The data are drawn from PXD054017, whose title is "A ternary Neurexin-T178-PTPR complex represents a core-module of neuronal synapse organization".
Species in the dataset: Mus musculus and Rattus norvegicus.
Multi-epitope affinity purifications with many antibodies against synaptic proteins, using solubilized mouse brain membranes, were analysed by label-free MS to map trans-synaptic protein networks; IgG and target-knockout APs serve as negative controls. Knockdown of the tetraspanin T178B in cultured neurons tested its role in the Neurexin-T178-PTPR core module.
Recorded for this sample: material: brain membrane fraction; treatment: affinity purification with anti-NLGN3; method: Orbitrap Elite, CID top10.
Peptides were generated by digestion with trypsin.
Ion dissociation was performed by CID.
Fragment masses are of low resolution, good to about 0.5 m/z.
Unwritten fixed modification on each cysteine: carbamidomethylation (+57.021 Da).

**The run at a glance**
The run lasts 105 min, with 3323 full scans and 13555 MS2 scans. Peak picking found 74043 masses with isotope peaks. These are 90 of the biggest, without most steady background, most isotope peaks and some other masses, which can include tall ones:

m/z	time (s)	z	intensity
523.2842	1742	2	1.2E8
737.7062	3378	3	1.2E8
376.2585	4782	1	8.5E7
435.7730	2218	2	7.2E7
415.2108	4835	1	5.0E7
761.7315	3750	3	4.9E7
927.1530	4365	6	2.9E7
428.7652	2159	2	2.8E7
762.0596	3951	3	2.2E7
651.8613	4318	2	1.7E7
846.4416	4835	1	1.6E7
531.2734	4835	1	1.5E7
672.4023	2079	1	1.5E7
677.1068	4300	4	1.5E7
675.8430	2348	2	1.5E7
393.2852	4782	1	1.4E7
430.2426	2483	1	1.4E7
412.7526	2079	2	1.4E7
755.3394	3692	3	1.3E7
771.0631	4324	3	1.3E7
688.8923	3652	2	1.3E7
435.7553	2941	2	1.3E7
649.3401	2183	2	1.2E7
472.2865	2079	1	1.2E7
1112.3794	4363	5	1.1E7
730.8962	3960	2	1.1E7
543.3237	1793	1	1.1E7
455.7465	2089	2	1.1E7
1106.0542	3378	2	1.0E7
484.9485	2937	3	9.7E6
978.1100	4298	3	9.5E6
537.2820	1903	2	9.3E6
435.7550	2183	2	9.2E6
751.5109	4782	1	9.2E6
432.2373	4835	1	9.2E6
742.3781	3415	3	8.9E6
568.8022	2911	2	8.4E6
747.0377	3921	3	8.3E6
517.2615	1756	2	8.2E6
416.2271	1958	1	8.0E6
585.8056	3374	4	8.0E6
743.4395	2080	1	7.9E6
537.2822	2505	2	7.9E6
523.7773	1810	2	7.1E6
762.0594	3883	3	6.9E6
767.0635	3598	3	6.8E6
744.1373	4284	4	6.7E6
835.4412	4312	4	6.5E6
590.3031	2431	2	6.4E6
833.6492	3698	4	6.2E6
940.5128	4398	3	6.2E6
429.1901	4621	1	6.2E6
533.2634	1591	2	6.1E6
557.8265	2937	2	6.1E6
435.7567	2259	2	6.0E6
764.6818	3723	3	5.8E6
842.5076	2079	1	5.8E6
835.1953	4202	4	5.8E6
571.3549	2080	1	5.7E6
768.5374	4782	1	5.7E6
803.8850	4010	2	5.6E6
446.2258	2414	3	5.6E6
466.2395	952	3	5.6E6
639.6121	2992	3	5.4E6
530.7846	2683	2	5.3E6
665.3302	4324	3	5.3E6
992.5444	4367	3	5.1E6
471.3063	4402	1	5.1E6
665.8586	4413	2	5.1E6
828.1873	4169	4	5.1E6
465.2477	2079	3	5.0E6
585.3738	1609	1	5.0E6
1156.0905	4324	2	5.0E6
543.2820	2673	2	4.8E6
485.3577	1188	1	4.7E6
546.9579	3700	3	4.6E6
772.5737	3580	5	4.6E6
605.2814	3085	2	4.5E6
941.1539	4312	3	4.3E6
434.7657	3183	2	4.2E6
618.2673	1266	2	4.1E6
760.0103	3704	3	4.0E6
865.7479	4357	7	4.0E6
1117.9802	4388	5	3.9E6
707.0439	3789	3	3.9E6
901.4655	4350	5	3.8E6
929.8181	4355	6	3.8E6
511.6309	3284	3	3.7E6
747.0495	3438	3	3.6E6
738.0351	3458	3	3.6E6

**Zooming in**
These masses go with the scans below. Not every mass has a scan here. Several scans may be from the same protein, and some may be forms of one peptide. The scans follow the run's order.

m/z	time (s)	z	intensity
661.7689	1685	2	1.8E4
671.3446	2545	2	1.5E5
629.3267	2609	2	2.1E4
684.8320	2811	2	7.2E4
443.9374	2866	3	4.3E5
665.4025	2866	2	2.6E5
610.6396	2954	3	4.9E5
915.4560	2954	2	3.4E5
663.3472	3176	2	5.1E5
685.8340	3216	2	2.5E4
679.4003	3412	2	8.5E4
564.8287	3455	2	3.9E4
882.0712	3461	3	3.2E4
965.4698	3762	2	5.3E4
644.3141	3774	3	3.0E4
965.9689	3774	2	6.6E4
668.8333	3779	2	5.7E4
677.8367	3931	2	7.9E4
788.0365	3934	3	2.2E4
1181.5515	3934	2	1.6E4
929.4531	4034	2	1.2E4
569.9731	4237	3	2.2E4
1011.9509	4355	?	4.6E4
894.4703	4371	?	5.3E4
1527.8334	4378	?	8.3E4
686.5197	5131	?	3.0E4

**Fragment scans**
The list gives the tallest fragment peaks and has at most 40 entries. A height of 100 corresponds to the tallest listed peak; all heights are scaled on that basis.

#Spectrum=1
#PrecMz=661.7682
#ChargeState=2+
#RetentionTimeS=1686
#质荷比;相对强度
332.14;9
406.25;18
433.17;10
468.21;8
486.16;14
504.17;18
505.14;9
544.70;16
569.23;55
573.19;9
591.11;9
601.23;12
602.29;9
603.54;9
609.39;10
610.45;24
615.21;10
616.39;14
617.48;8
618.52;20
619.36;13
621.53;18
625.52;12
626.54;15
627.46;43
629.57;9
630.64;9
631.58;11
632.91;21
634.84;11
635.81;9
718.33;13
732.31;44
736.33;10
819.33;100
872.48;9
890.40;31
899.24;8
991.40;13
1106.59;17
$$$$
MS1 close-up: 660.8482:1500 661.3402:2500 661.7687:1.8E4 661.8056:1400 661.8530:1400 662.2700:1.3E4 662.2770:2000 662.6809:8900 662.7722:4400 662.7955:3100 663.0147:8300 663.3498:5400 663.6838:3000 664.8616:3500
Possible sequences:
* SEDTASYYCAR (confident, 99%)
Peak labels: 332.14: b3, 406.25: y3, 433.17: b4, 486.16: b5-H2O, 504.17: b5, 569.23: y4, 573.19: b6-H2O, 591.11: b6, 618.52: y10^2, 732.31: y5, 736.33: b7-H2O, 819.33: y6, 890.40: y7, 899.24: b8-H2O, 991.40: y8, 1106.59: y9

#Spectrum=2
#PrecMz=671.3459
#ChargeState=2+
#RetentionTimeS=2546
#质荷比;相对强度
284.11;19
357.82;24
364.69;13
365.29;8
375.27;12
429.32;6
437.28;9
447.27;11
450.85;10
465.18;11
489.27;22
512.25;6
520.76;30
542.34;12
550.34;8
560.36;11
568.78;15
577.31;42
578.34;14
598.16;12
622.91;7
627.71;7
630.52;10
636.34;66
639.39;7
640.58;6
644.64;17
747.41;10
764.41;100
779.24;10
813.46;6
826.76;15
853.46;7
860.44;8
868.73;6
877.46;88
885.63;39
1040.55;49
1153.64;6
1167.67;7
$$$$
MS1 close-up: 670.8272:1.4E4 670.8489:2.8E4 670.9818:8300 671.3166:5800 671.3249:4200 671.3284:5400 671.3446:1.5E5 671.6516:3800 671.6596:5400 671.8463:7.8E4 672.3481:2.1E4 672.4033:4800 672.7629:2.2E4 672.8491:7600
Possible sequences:
* STLYLQM[Oxidation]NSLR (confident, 99%)
Peak labels: 284.11: b3-H2O, 375.27: y3, 437.28: a4, 447.27: b4-H2O, 465.18: b4, 489.27: y4, 520.76: y8^2, 550.34: a5, 560.36: b5-H2O, 577.31: y9^2, 627.71: y10^2, 636.34: y5, 747.41: y6-NH3, 764.41: y6, 853.46: b7, 860.44: y7-NH3, 877.46: y7, 1040.55: y8, 1153.64: y9, 1167.67: b10

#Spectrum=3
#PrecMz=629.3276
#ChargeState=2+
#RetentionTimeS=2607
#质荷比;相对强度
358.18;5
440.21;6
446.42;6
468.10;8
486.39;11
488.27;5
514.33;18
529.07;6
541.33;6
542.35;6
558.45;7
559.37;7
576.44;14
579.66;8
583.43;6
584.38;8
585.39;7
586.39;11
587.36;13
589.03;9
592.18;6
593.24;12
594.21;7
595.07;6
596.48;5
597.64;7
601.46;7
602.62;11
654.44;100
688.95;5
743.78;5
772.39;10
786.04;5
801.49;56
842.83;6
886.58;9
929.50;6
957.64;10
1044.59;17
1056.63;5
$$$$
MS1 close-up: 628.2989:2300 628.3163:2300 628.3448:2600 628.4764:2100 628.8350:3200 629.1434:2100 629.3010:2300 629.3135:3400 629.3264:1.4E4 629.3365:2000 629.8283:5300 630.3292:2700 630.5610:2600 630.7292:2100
Possible sequences:
* VNS[Formyl]GAFPAPIEK (fairly confident, 85%)
Peak labels: 358.18: a4, 440.21: b5-NH3, 486.39: y4, 586.39: b6-H2O, 587.36: b6-NH3, 654.44: y6, 772.39: b8, 801.49: y7, 929.50: y9, 1044.59: y10

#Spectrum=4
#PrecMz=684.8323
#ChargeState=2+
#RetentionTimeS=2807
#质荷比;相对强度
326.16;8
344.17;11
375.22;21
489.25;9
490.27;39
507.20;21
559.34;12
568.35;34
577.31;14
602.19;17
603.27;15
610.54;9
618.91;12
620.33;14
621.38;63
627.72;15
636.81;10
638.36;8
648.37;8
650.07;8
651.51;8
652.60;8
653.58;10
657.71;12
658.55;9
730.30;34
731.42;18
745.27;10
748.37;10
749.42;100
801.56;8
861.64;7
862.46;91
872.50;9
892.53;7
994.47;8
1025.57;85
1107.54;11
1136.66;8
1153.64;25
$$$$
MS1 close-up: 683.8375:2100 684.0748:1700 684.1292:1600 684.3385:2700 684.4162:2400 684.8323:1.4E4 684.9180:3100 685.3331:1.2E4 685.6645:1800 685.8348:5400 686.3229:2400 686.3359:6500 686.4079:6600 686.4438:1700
Possible sequences:
* NTQYLQMDSLR (confident, 99%)
Peak labels: 326.16: b3-H2O, 344.17: b3, 375.22: y3, 489.25: b4-H2O, 490.27: y4, 507.20: b4, 568.35: y9-H2O^2, 577.31: y9^2, 618.91: y10-H2O^2, 620.33: b5, 621.38: y5, 730.30: b6-H2O, 731.42: b6-H2O isotope, 748.37: b6, 749.42: y6, 862.46: y7, 994.47: b8, 1025.57: y8, 1136.66: y9-NH3, 1153.64: y9

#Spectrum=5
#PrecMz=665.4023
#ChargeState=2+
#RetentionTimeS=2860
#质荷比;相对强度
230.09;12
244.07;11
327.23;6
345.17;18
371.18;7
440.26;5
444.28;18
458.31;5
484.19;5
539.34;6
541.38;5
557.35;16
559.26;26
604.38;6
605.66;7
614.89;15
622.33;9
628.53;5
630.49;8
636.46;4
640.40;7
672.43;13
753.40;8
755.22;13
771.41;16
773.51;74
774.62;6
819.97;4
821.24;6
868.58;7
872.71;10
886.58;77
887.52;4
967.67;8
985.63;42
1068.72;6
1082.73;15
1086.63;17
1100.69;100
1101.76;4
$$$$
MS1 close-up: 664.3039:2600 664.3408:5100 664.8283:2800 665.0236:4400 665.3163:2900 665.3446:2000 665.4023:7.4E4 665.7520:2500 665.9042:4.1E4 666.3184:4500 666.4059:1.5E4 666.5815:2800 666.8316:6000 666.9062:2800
Possible sequences:
* TKDVLTITLTPK (confident, 99%)
Peak labels: 230.09: b2, 244.07: y2, 345.17: y3 or b3, 440.26: y4-H2O, 444.28: b4, 458.31: y4, 539.34: b5-H2O, 541.38: y5-H2O, 557.35: b5, 559.26: y5, 614.89: y11^2, 640.40: b6-H2O, 672.43: y6, 753.40: b7-H2O, 771.41: b7, 773.51: y7, 774.62: y7 isotope, 868.58: y8-H2O, 886.58: y8, 887.52: y8 isotope, 967.67: y9-H2O or b9-H2O, 985.63: y9, 1068.72: b10-H2O, 1082.73: y10-H2O, 1086.63: b10, 1100.69: y10, 1101.76: y10 isotope

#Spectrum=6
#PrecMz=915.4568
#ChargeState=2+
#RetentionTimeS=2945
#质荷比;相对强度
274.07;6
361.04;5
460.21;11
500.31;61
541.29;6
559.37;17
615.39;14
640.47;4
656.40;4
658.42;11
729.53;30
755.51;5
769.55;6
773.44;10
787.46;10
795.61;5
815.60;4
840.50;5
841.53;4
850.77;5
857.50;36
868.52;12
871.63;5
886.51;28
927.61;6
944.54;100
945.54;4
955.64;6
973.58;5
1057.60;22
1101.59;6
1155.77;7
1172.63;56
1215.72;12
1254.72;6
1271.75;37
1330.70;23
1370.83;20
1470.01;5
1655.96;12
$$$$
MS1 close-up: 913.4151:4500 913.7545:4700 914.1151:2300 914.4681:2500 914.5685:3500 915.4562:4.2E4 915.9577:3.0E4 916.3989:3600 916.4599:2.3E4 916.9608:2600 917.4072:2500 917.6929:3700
Possible sequences:
* VTCVVVDISQNDPEVR (confident, 99%)
Peak labels: 460.21: b4, 500.31: y4, 541.29: b5-H2O, 559.37: b5, 615.39: y5, 640.47: b6-H2O, 658.42: b6, 729.53: y6, 755.51: b7-H2O, 773.44: b7, 815.60: y14^2, 840.50: y7-NH3, 841.53: y7-NH3 isotope, 857.50: y7, 868.52: b8-H2O, 886.51: b8, 927.61: y8-NH3, 944.54: y8, 955.64: b9-H2O, 973.58: b9, 1057.60: y9, 1101.59: b10, 1172.63: y10, 1215.72: b11, 1254.72: y11-NH3, 1271.75: y11, 1330.70: b12, 1370.83: y12, 1470.01: y13, 1655.96: b15

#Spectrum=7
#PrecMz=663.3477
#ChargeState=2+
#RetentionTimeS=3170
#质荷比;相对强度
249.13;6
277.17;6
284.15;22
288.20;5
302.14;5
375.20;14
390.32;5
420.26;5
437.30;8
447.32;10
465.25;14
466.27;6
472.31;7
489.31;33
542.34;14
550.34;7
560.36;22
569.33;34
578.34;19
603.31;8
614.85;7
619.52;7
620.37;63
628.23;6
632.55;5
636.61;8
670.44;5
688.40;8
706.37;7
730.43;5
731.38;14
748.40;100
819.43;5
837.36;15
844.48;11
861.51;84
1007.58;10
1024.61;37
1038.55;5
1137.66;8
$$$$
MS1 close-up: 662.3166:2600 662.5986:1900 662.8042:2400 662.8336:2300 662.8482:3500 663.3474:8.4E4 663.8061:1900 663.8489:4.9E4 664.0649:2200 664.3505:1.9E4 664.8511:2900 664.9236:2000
Relative to scan 2, this peptide measures about 16.00 Da lighter. The peaks in common include that scan's b4, y3 and y4. Moved by the same mass: that scan's b7 to 837.36, y5 to 620.37, y6 to 748.40, y7 to 861.51, y8 to 1024.61.
Possible sequences:
* STLYLQMNSLR (confident, 99%)
Peak labels: 284.15: b3-H2O, 288.20: y2, 302.14: b3, 375.20: y3, 437.30: a4, 447.32: b4-H2O, 465.25: b4, 466.27: b4 isotope, 472.31: y4-NH3, 489.31: y4, 550.34: a5, 560.36: b5-H2O, 569.33: y9^2, 578.34: b5, 603.31: y5-NH3, 620.37: y5, 688.40: b6-H2O, 706.37: b6, 730.43: y6-H2O, 731.38: y6-NH3, 748.40: y6, 819.43: b7-H2O, 837.36: b7, 844.48: y7-NH3, 861.51: y7, 1007.58: y8-NH3, 1024.61: y8, 1038.55: b9, 1137.66: y9

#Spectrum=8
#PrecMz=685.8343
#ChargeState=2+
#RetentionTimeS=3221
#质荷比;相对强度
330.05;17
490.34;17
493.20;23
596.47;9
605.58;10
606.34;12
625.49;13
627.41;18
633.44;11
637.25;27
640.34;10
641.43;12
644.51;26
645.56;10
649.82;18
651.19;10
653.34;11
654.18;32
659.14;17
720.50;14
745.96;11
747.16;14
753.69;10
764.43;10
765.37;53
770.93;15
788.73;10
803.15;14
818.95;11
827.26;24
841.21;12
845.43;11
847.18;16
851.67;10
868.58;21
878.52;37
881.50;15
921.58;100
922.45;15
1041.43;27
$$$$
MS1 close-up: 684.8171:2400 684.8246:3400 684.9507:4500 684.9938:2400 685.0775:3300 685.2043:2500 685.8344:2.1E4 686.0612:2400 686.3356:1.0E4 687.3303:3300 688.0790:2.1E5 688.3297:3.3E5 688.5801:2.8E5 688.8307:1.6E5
Possible sequences:
* [Formyl]-STLYLQM[Oxidation]DSLR (leaning, 80%)
* S[Formyl]TLYLQM[Oxidation]DSLR (doubtful, 5%)
The doubt is over which residue is modified.
Peak labels, assuming the first: 330.05: b3, 490.34: y4, 493.20: b4, 606.34: b5, 637.25: y5, 765.37: y6, 878.52: y7, 881.50: b7, 1041.43: y8

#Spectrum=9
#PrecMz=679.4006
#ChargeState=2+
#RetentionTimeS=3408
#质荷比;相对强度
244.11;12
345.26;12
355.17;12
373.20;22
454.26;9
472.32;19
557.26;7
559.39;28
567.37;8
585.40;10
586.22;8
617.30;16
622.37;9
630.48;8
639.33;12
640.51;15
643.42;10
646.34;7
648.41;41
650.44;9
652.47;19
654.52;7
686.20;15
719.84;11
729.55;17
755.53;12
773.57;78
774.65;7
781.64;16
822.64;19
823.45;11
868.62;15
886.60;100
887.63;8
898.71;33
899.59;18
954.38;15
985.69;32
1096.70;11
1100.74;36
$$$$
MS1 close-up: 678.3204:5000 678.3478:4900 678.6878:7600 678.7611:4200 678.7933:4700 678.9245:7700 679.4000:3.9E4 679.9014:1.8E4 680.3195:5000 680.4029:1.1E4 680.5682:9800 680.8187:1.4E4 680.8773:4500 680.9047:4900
Possible sequences:
* [Formyl]-TKDVLTITLTPK (tentative, 40%)
* TK[Formyl]DVLTITLTPK (doubtful, 35%)
* T[Formyl]KDVLTITLTPK (doubtful, 15%)
The doubt is over which residue is modified.
Peak labels, assuming the first: 244.11: y2, 345.26: y3 or a3, 355.17: b3-H2O, 373.20: b3, 454.26: b4-H2O, 472.32: b4, 557.26: a5, 559.39: y5, 567.37: b5-H2O, 585.40: b5, 654.52: y6-H2O, 755.53: y7-H2O, 773.57: y7, 774.65: y7 isotope, 868.62: y8-H2O, 886.60: y8, 887.63: y8 isotope, 985.69: y9, 1096.70: b10-H2O, 1100.74: y10

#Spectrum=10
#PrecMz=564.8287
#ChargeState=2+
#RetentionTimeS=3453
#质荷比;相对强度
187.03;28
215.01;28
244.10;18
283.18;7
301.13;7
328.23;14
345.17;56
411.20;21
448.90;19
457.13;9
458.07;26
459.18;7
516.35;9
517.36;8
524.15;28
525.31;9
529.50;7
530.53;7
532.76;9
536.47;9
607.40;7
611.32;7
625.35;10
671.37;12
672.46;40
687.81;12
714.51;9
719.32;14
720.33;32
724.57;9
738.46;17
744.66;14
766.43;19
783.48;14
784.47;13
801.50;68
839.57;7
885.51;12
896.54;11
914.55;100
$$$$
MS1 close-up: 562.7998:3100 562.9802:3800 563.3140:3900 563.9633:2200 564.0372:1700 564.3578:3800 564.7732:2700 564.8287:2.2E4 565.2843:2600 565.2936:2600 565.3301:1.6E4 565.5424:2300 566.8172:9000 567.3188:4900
Relative to scan 5, this peptide measures about 201.15 Da lighter. Recurring here: that scan's y2 and y6. Shifted by that mass: that scan's b10 to 885.51 (b8 here).
Possible sequences:
* DVLT[Formyl]ITLTPK (tentative, 55%)
* DVLTIT[Formyl]LTPK (doubtful, 30%)
The doubt is over which residue is modified.
Peak labels, assuming the first: 187.03: a2, 215.01: b2, 244.10: y2, 328.23: b3, 345.17: y3, 448.90: y8-H2O^2, 457.13: b4, 458.07: y8^2, 671.37: b6, 672.46: y6, 766.43: b7-H2O, 783.48: y7-H2O, 801.50: y7, 885.51: b8, 896.54: y8-H2O, 914.55: y8

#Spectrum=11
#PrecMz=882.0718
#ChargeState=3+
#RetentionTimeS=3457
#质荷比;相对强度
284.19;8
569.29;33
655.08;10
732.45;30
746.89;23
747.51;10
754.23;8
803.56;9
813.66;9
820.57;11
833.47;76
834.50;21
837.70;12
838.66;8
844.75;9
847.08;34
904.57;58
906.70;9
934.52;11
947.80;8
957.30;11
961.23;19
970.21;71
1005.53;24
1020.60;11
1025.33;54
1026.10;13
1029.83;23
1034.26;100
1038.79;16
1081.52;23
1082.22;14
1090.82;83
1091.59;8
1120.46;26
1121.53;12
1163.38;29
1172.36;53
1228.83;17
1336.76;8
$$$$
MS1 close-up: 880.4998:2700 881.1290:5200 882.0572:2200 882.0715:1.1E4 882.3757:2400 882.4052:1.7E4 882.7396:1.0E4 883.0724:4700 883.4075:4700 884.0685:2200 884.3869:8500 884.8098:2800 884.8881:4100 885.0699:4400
Possible sequences:
* STLYLQMDSLRSEDTATYYCAR (confident, 99%)
Peak labels: 284.19: b3-H2O, 569.29: y4, 655.08: b11^2, 732.45: y5, 746.89: y12^2, 754.23: b13-H2O^2, 803.56: y13^2, 820.57: b14^2 or b7-NH3, 833.47: y6, 834.50: y6 isotope, 837.70: b7, 838.66: b7 isotope, 847.08: y14^2, 904.57: y7 or y15^2, 906.70: b16^2, 934.52: b8-H2O, 957.30: b17^2, 961.23: y16-H2O^2, 970.21: y16^2, 1005.53: y8, 1029.83: b18-H2O^2, 1034.26: y17^2, 1038.79: b18^2, 1090.82: y18^2, 1120.46: y9 or b19^2, 1172.36: y19^2, 1228.83: y20^2, 1336.76: y11

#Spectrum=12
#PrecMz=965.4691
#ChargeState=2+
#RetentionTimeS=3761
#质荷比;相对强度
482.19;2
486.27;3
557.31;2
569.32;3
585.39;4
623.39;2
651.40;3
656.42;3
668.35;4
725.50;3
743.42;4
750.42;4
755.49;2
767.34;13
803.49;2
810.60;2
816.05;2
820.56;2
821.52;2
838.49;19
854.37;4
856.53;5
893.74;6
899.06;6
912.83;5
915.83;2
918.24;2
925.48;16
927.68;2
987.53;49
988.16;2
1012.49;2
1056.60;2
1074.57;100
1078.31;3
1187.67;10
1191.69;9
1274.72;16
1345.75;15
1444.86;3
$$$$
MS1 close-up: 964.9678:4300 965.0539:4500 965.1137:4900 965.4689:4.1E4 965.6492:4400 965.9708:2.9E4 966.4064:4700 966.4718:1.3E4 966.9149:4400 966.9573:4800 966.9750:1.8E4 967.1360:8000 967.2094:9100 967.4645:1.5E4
Possible sequences:
* GLEWVASISPSGGSTYYR (fairly confident, 90%)
Peak labels: 486.27: b4, 656.42: b6, 725.50: b7-H2O, 743.42: b7, 803.49: y7, 816.05: y15^2, 838.49: b8-H2O, 856.53: b8, 925.48: b9-H2O, 987.53: y9, 1056.60: y10-H2O, 1074.57: y10, 1187.67: y11, 1274.72: y12, 1345.75: y13, 1444.86: y14

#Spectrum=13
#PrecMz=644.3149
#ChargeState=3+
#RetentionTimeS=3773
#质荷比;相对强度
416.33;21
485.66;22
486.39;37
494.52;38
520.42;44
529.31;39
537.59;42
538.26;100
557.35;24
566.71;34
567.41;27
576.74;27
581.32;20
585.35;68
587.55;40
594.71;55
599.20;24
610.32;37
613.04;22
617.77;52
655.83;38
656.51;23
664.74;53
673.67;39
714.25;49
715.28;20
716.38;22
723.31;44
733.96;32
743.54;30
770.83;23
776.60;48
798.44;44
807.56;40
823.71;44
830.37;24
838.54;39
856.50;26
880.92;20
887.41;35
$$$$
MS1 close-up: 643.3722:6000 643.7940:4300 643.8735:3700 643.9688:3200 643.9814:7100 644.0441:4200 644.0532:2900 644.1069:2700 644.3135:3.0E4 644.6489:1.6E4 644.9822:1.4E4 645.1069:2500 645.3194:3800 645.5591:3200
Possible sequences:
* GLEWVASISTGGGNTYYR (confident, 99%)
Peak labels: 486.39: b4, 538.26: y10^2, 557.35: a5, 567.41: b5-H2O, 585.35: b5, 656.51: b6, 716.38: y5, 723.31: y14^2, 743.54: b7, 830.37: y7, 856.50: b8, 880.92: y16^2, 887.41: y8

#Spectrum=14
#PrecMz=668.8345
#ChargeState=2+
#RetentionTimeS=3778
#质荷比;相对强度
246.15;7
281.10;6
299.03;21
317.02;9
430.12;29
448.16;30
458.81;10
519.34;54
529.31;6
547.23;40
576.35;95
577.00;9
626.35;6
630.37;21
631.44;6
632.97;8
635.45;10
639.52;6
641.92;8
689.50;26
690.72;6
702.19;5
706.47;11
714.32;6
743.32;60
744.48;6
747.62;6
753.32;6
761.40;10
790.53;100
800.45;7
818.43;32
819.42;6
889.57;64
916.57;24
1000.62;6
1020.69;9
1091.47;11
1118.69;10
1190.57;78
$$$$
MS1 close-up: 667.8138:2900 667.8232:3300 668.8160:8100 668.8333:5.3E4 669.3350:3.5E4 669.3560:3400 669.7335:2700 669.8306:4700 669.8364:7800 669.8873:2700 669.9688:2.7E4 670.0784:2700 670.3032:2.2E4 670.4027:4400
Possible sequences:
* [Formyl]-SNSMVTLGCLVK (leaning, 80%)
* SNS[Formyl]MVTLGCLVK (doubtful, 5%)
The doubt is over which residue is modified.
Peak labels, assuming the first: 246.15: y2, 299.03: b3-H2O, 317.02: b3, 430.12: b4-H2O, 448.16: b4, 519.34: y4, 529.31: b5-H2O, 547.23: b5, 576.35: y5, 630.37: b6-H2O, 631.44: b6-H2O isotope, 689.50: y6, 743.32: b7-H2O, 761.40: b7, 790.53: y7, 800.45: b8-H2O, 818.43: b8, 819.42: b8 isotope, 889.57: y8, 1020.69: y9, 1091.47: b10, 1190.57: b11

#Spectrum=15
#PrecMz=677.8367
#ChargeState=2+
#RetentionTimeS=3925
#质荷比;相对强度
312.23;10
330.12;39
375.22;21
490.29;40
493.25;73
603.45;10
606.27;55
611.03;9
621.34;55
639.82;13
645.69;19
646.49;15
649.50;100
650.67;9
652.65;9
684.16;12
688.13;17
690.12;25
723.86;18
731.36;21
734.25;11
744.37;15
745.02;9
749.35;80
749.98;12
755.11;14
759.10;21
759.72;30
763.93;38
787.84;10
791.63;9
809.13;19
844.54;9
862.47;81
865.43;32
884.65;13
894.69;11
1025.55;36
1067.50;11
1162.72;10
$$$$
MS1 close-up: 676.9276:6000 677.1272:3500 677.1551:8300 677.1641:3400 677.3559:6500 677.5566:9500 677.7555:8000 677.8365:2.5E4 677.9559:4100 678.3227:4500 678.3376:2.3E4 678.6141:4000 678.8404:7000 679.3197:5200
Possible sequences:
* [Formyl]-STLYLQMDSLR (fairly confident, 85%)
Peak labels: 312.23: b3-H2O, 330.12: b3, 375.22: y3, 490.29: y4, 493.25: b4, 606.27: b5, 621.34: y5, 731.36: y6-H2O, 734.25: b6, 749.35: y6, 844.54: y7-H2O, 862.47: y7, 865.43: b7, 1025.55: y8, 1067.50: b9

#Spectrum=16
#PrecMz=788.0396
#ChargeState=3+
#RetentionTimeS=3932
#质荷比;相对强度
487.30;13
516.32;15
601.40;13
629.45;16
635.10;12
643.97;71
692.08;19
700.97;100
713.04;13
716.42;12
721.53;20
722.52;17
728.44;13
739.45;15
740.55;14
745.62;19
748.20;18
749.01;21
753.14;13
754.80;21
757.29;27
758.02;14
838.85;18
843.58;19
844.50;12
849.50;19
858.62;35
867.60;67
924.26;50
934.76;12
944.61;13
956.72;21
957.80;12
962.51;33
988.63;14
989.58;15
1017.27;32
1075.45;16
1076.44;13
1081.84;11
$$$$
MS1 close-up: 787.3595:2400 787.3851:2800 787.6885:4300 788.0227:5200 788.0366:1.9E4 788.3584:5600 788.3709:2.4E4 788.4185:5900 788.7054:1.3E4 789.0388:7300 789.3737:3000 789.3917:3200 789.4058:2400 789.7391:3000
Possible sequences:
* SLEWIGYINPNSGYTNYNEK (confident, 99%)
Peak labels: 516.32: b4, 601.40: a5, 629.45: b5, 643.97: y11^2, 700.97: y12^2, 716.42: b13^2, 838.85: y14^2, 849.50: b7, 858.62: y15-H2O^2, 867.60: y15^2, 924.26: y16^2, 962.51: b8, 988.63: y8, 1017.27: y17^2, 1075.45: y9, 1076.44: y9 isotope, 1081.84: y18^2

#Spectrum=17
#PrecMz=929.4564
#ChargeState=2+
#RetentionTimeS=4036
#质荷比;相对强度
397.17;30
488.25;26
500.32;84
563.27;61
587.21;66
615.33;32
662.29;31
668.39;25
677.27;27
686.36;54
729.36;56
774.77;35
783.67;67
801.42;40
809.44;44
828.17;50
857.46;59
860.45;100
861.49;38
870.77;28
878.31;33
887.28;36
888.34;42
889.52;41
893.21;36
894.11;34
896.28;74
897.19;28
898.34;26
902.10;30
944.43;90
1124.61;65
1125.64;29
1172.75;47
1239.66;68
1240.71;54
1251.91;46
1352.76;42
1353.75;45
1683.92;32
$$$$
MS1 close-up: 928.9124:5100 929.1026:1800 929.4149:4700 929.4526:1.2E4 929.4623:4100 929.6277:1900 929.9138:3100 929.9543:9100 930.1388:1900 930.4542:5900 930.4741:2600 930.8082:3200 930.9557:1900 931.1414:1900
Against scan 6, the neutral mass is about 28.00 Da heavier. Recurring here: that scan's y4, y5, y6, y7, y8 and y10. Shifted by that mass: that scan's b4 to 488.25, b5 to 587.21, b6 to 686.36, b7 to 801.42, b15 to 1683.92.
Possible sequences:
* [Formyl]-VTCVVVDISQNDPEVR (leaning, 80%)
* VT[Formyl]CVVVDISQNDPEVR (doubtful, 10%)
The doubt is over which residue is modified.
Peak labels, assuming the first: 488.25: b4, 500.32: y4, 587.21: b5, 615.33: y5, 668.39: b6-H2O, 677.27: y12-H2O^2 or y12-NH3^2, 686.36: b6, 729.36: y6, 801.42: b7, 857.46: y7, 944.43: y8, 1172.75: y10, 1683.92: b15

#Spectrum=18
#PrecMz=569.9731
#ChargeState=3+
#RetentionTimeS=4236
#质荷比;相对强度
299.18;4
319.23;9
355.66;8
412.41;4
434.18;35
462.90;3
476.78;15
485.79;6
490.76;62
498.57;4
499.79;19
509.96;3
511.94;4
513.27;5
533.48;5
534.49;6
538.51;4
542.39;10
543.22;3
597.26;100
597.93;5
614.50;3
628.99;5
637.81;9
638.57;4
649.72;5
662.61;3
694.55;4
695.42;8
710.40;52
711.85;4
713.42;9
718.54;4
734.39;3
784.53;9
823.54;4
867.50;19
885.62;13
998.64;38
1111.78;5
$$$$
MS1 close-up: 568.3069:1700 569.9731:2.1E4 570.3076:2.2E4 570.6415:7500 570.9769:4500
Possible sequences:
* KGLEWVATIIYDGSR (confident, 99%)
Peak labels: 319.23: y3, 355.66: y6^2, 412.41: y7^2, 434.18: y4, 462.90: y8^2, 490.76: b9-H2O^2, 498.57: y9^2, 499.79: b9^2, 597.26: y5, 614.50: b5, 628.99: b11-H2O^2, 637.81: b11^2, 695.42: b12^2 or b6-H2O, 710.40: y6, 713.42: b6, 784.53: b7, 823.54: y7, 867.50: b8-H2O, 885.62: b8, 998.64: b9, 1111.78: b10

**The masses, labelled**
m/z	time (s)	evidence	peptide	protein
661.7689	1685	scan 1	SEDTASYYCAR	a variant or close relative of LOC367586 protein (Q5M7V3)
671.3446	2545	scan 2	STLYLQM[Oxidation]NSLR	a variant or close relative of LOC367586 protein (Q5M7V3)
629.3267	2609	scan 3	VNS[Formyl]GAFPAPIEK	LOC367586 protein (Q5M7V3)
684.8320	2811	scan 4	NTQYLQMDSLR	RCG58847 (A6KUT5)
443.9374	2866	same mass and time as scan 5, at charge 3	TKDVLTITLTPK	LOC367586 protein (Q5M7V3)
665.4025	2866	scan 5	TKDVLTITLTPK	LOC367586 protein (Q5M7V3)
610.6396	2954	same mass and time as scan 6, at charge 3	VTCVVVDISQNDPEVR	LOC367586 protein (Q5M7V3)
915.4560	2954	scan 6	VTCVVVDISQNDPEVR	LOC367586 protein (Q5M7V3)
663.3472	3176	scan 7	STLYLQMNSLR	a variant or close relative of LOC367586 protein (Q5M7V3)
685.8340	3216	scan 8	[Formyl]-STLYLQM[Oxidation]DSLR (site uncertain)	LOC367586 protein (Q5M7V3)
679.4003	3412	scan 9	[Formyl]-TKDVLTITLTPK (site uncertain)	LOC367586 protein (Q5M7V3)
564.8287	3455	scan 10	DVLT[Formyl]ITLTPK (site uncertain)	LOC367586 protein (Q5M7V3) (or a close relative)
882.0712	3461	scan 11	STLYLQMDSLRSEDTATYYCAR	a variant or close relative of LOC367586 protein (Q5M7V3)
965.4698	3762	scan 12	GLEWVASISPSGGSTYYR	a variant or close relative of LOC367586 protein (Q5M7V3)
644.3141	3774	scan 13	GLEWVASISTGGGNTYYR	RCG58847 (A6KUT5)
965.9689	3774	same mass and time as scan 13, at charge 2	GLEWVASISTGGGNTYYR	RCG58847 (A6KUT5)
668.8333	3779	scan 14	[Formyl]-SNSMVTLGCLVK (site uncertain)	LOC367586 protein (Q5M7V3) (or a close relative)
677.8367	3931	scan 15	[Formyl]-STLYLQMDSLR	LOC367586 protein (Q5M7V3)
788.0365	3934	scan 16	SLEWIGYINPNSGYTNYNEK	Ig-like domain-containing protein (A0ABK0LGP7)
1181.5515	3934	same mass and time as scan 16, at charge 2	SLEWIGYINPNSGYTNYNEK	Ig-like domain-containing protein (A0ABK0LGP7)
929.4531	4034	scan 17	[Formyl]-VTCVVVDISQNDPEVR (site uncertain)	LOC367586 protein (Q5M7V3)
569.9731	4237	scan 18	KGLEWVATIIYDGSR	LOC367586 protein (Q5M7V3)
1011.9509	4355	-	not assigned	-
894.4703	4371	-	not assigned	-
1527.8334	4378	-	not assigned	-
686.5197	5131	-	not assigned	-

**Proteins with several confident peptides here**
- Scans 1, 2, 3, 5, 6, 7, 8, 9, 10, 11, 12, 14, 15, 17 and 18: 11 peptides of LOC367586 protein (LOC367586, Q5M7V3, Rattus norvegicus) or of its close relatives.
- Scans 4 and 13: 2 peptides of RCG58847 (rCG_58847, A6KUT5, Rattus norvegicus). These scans cover residues 63-80 and 96-106 of its 117 residues.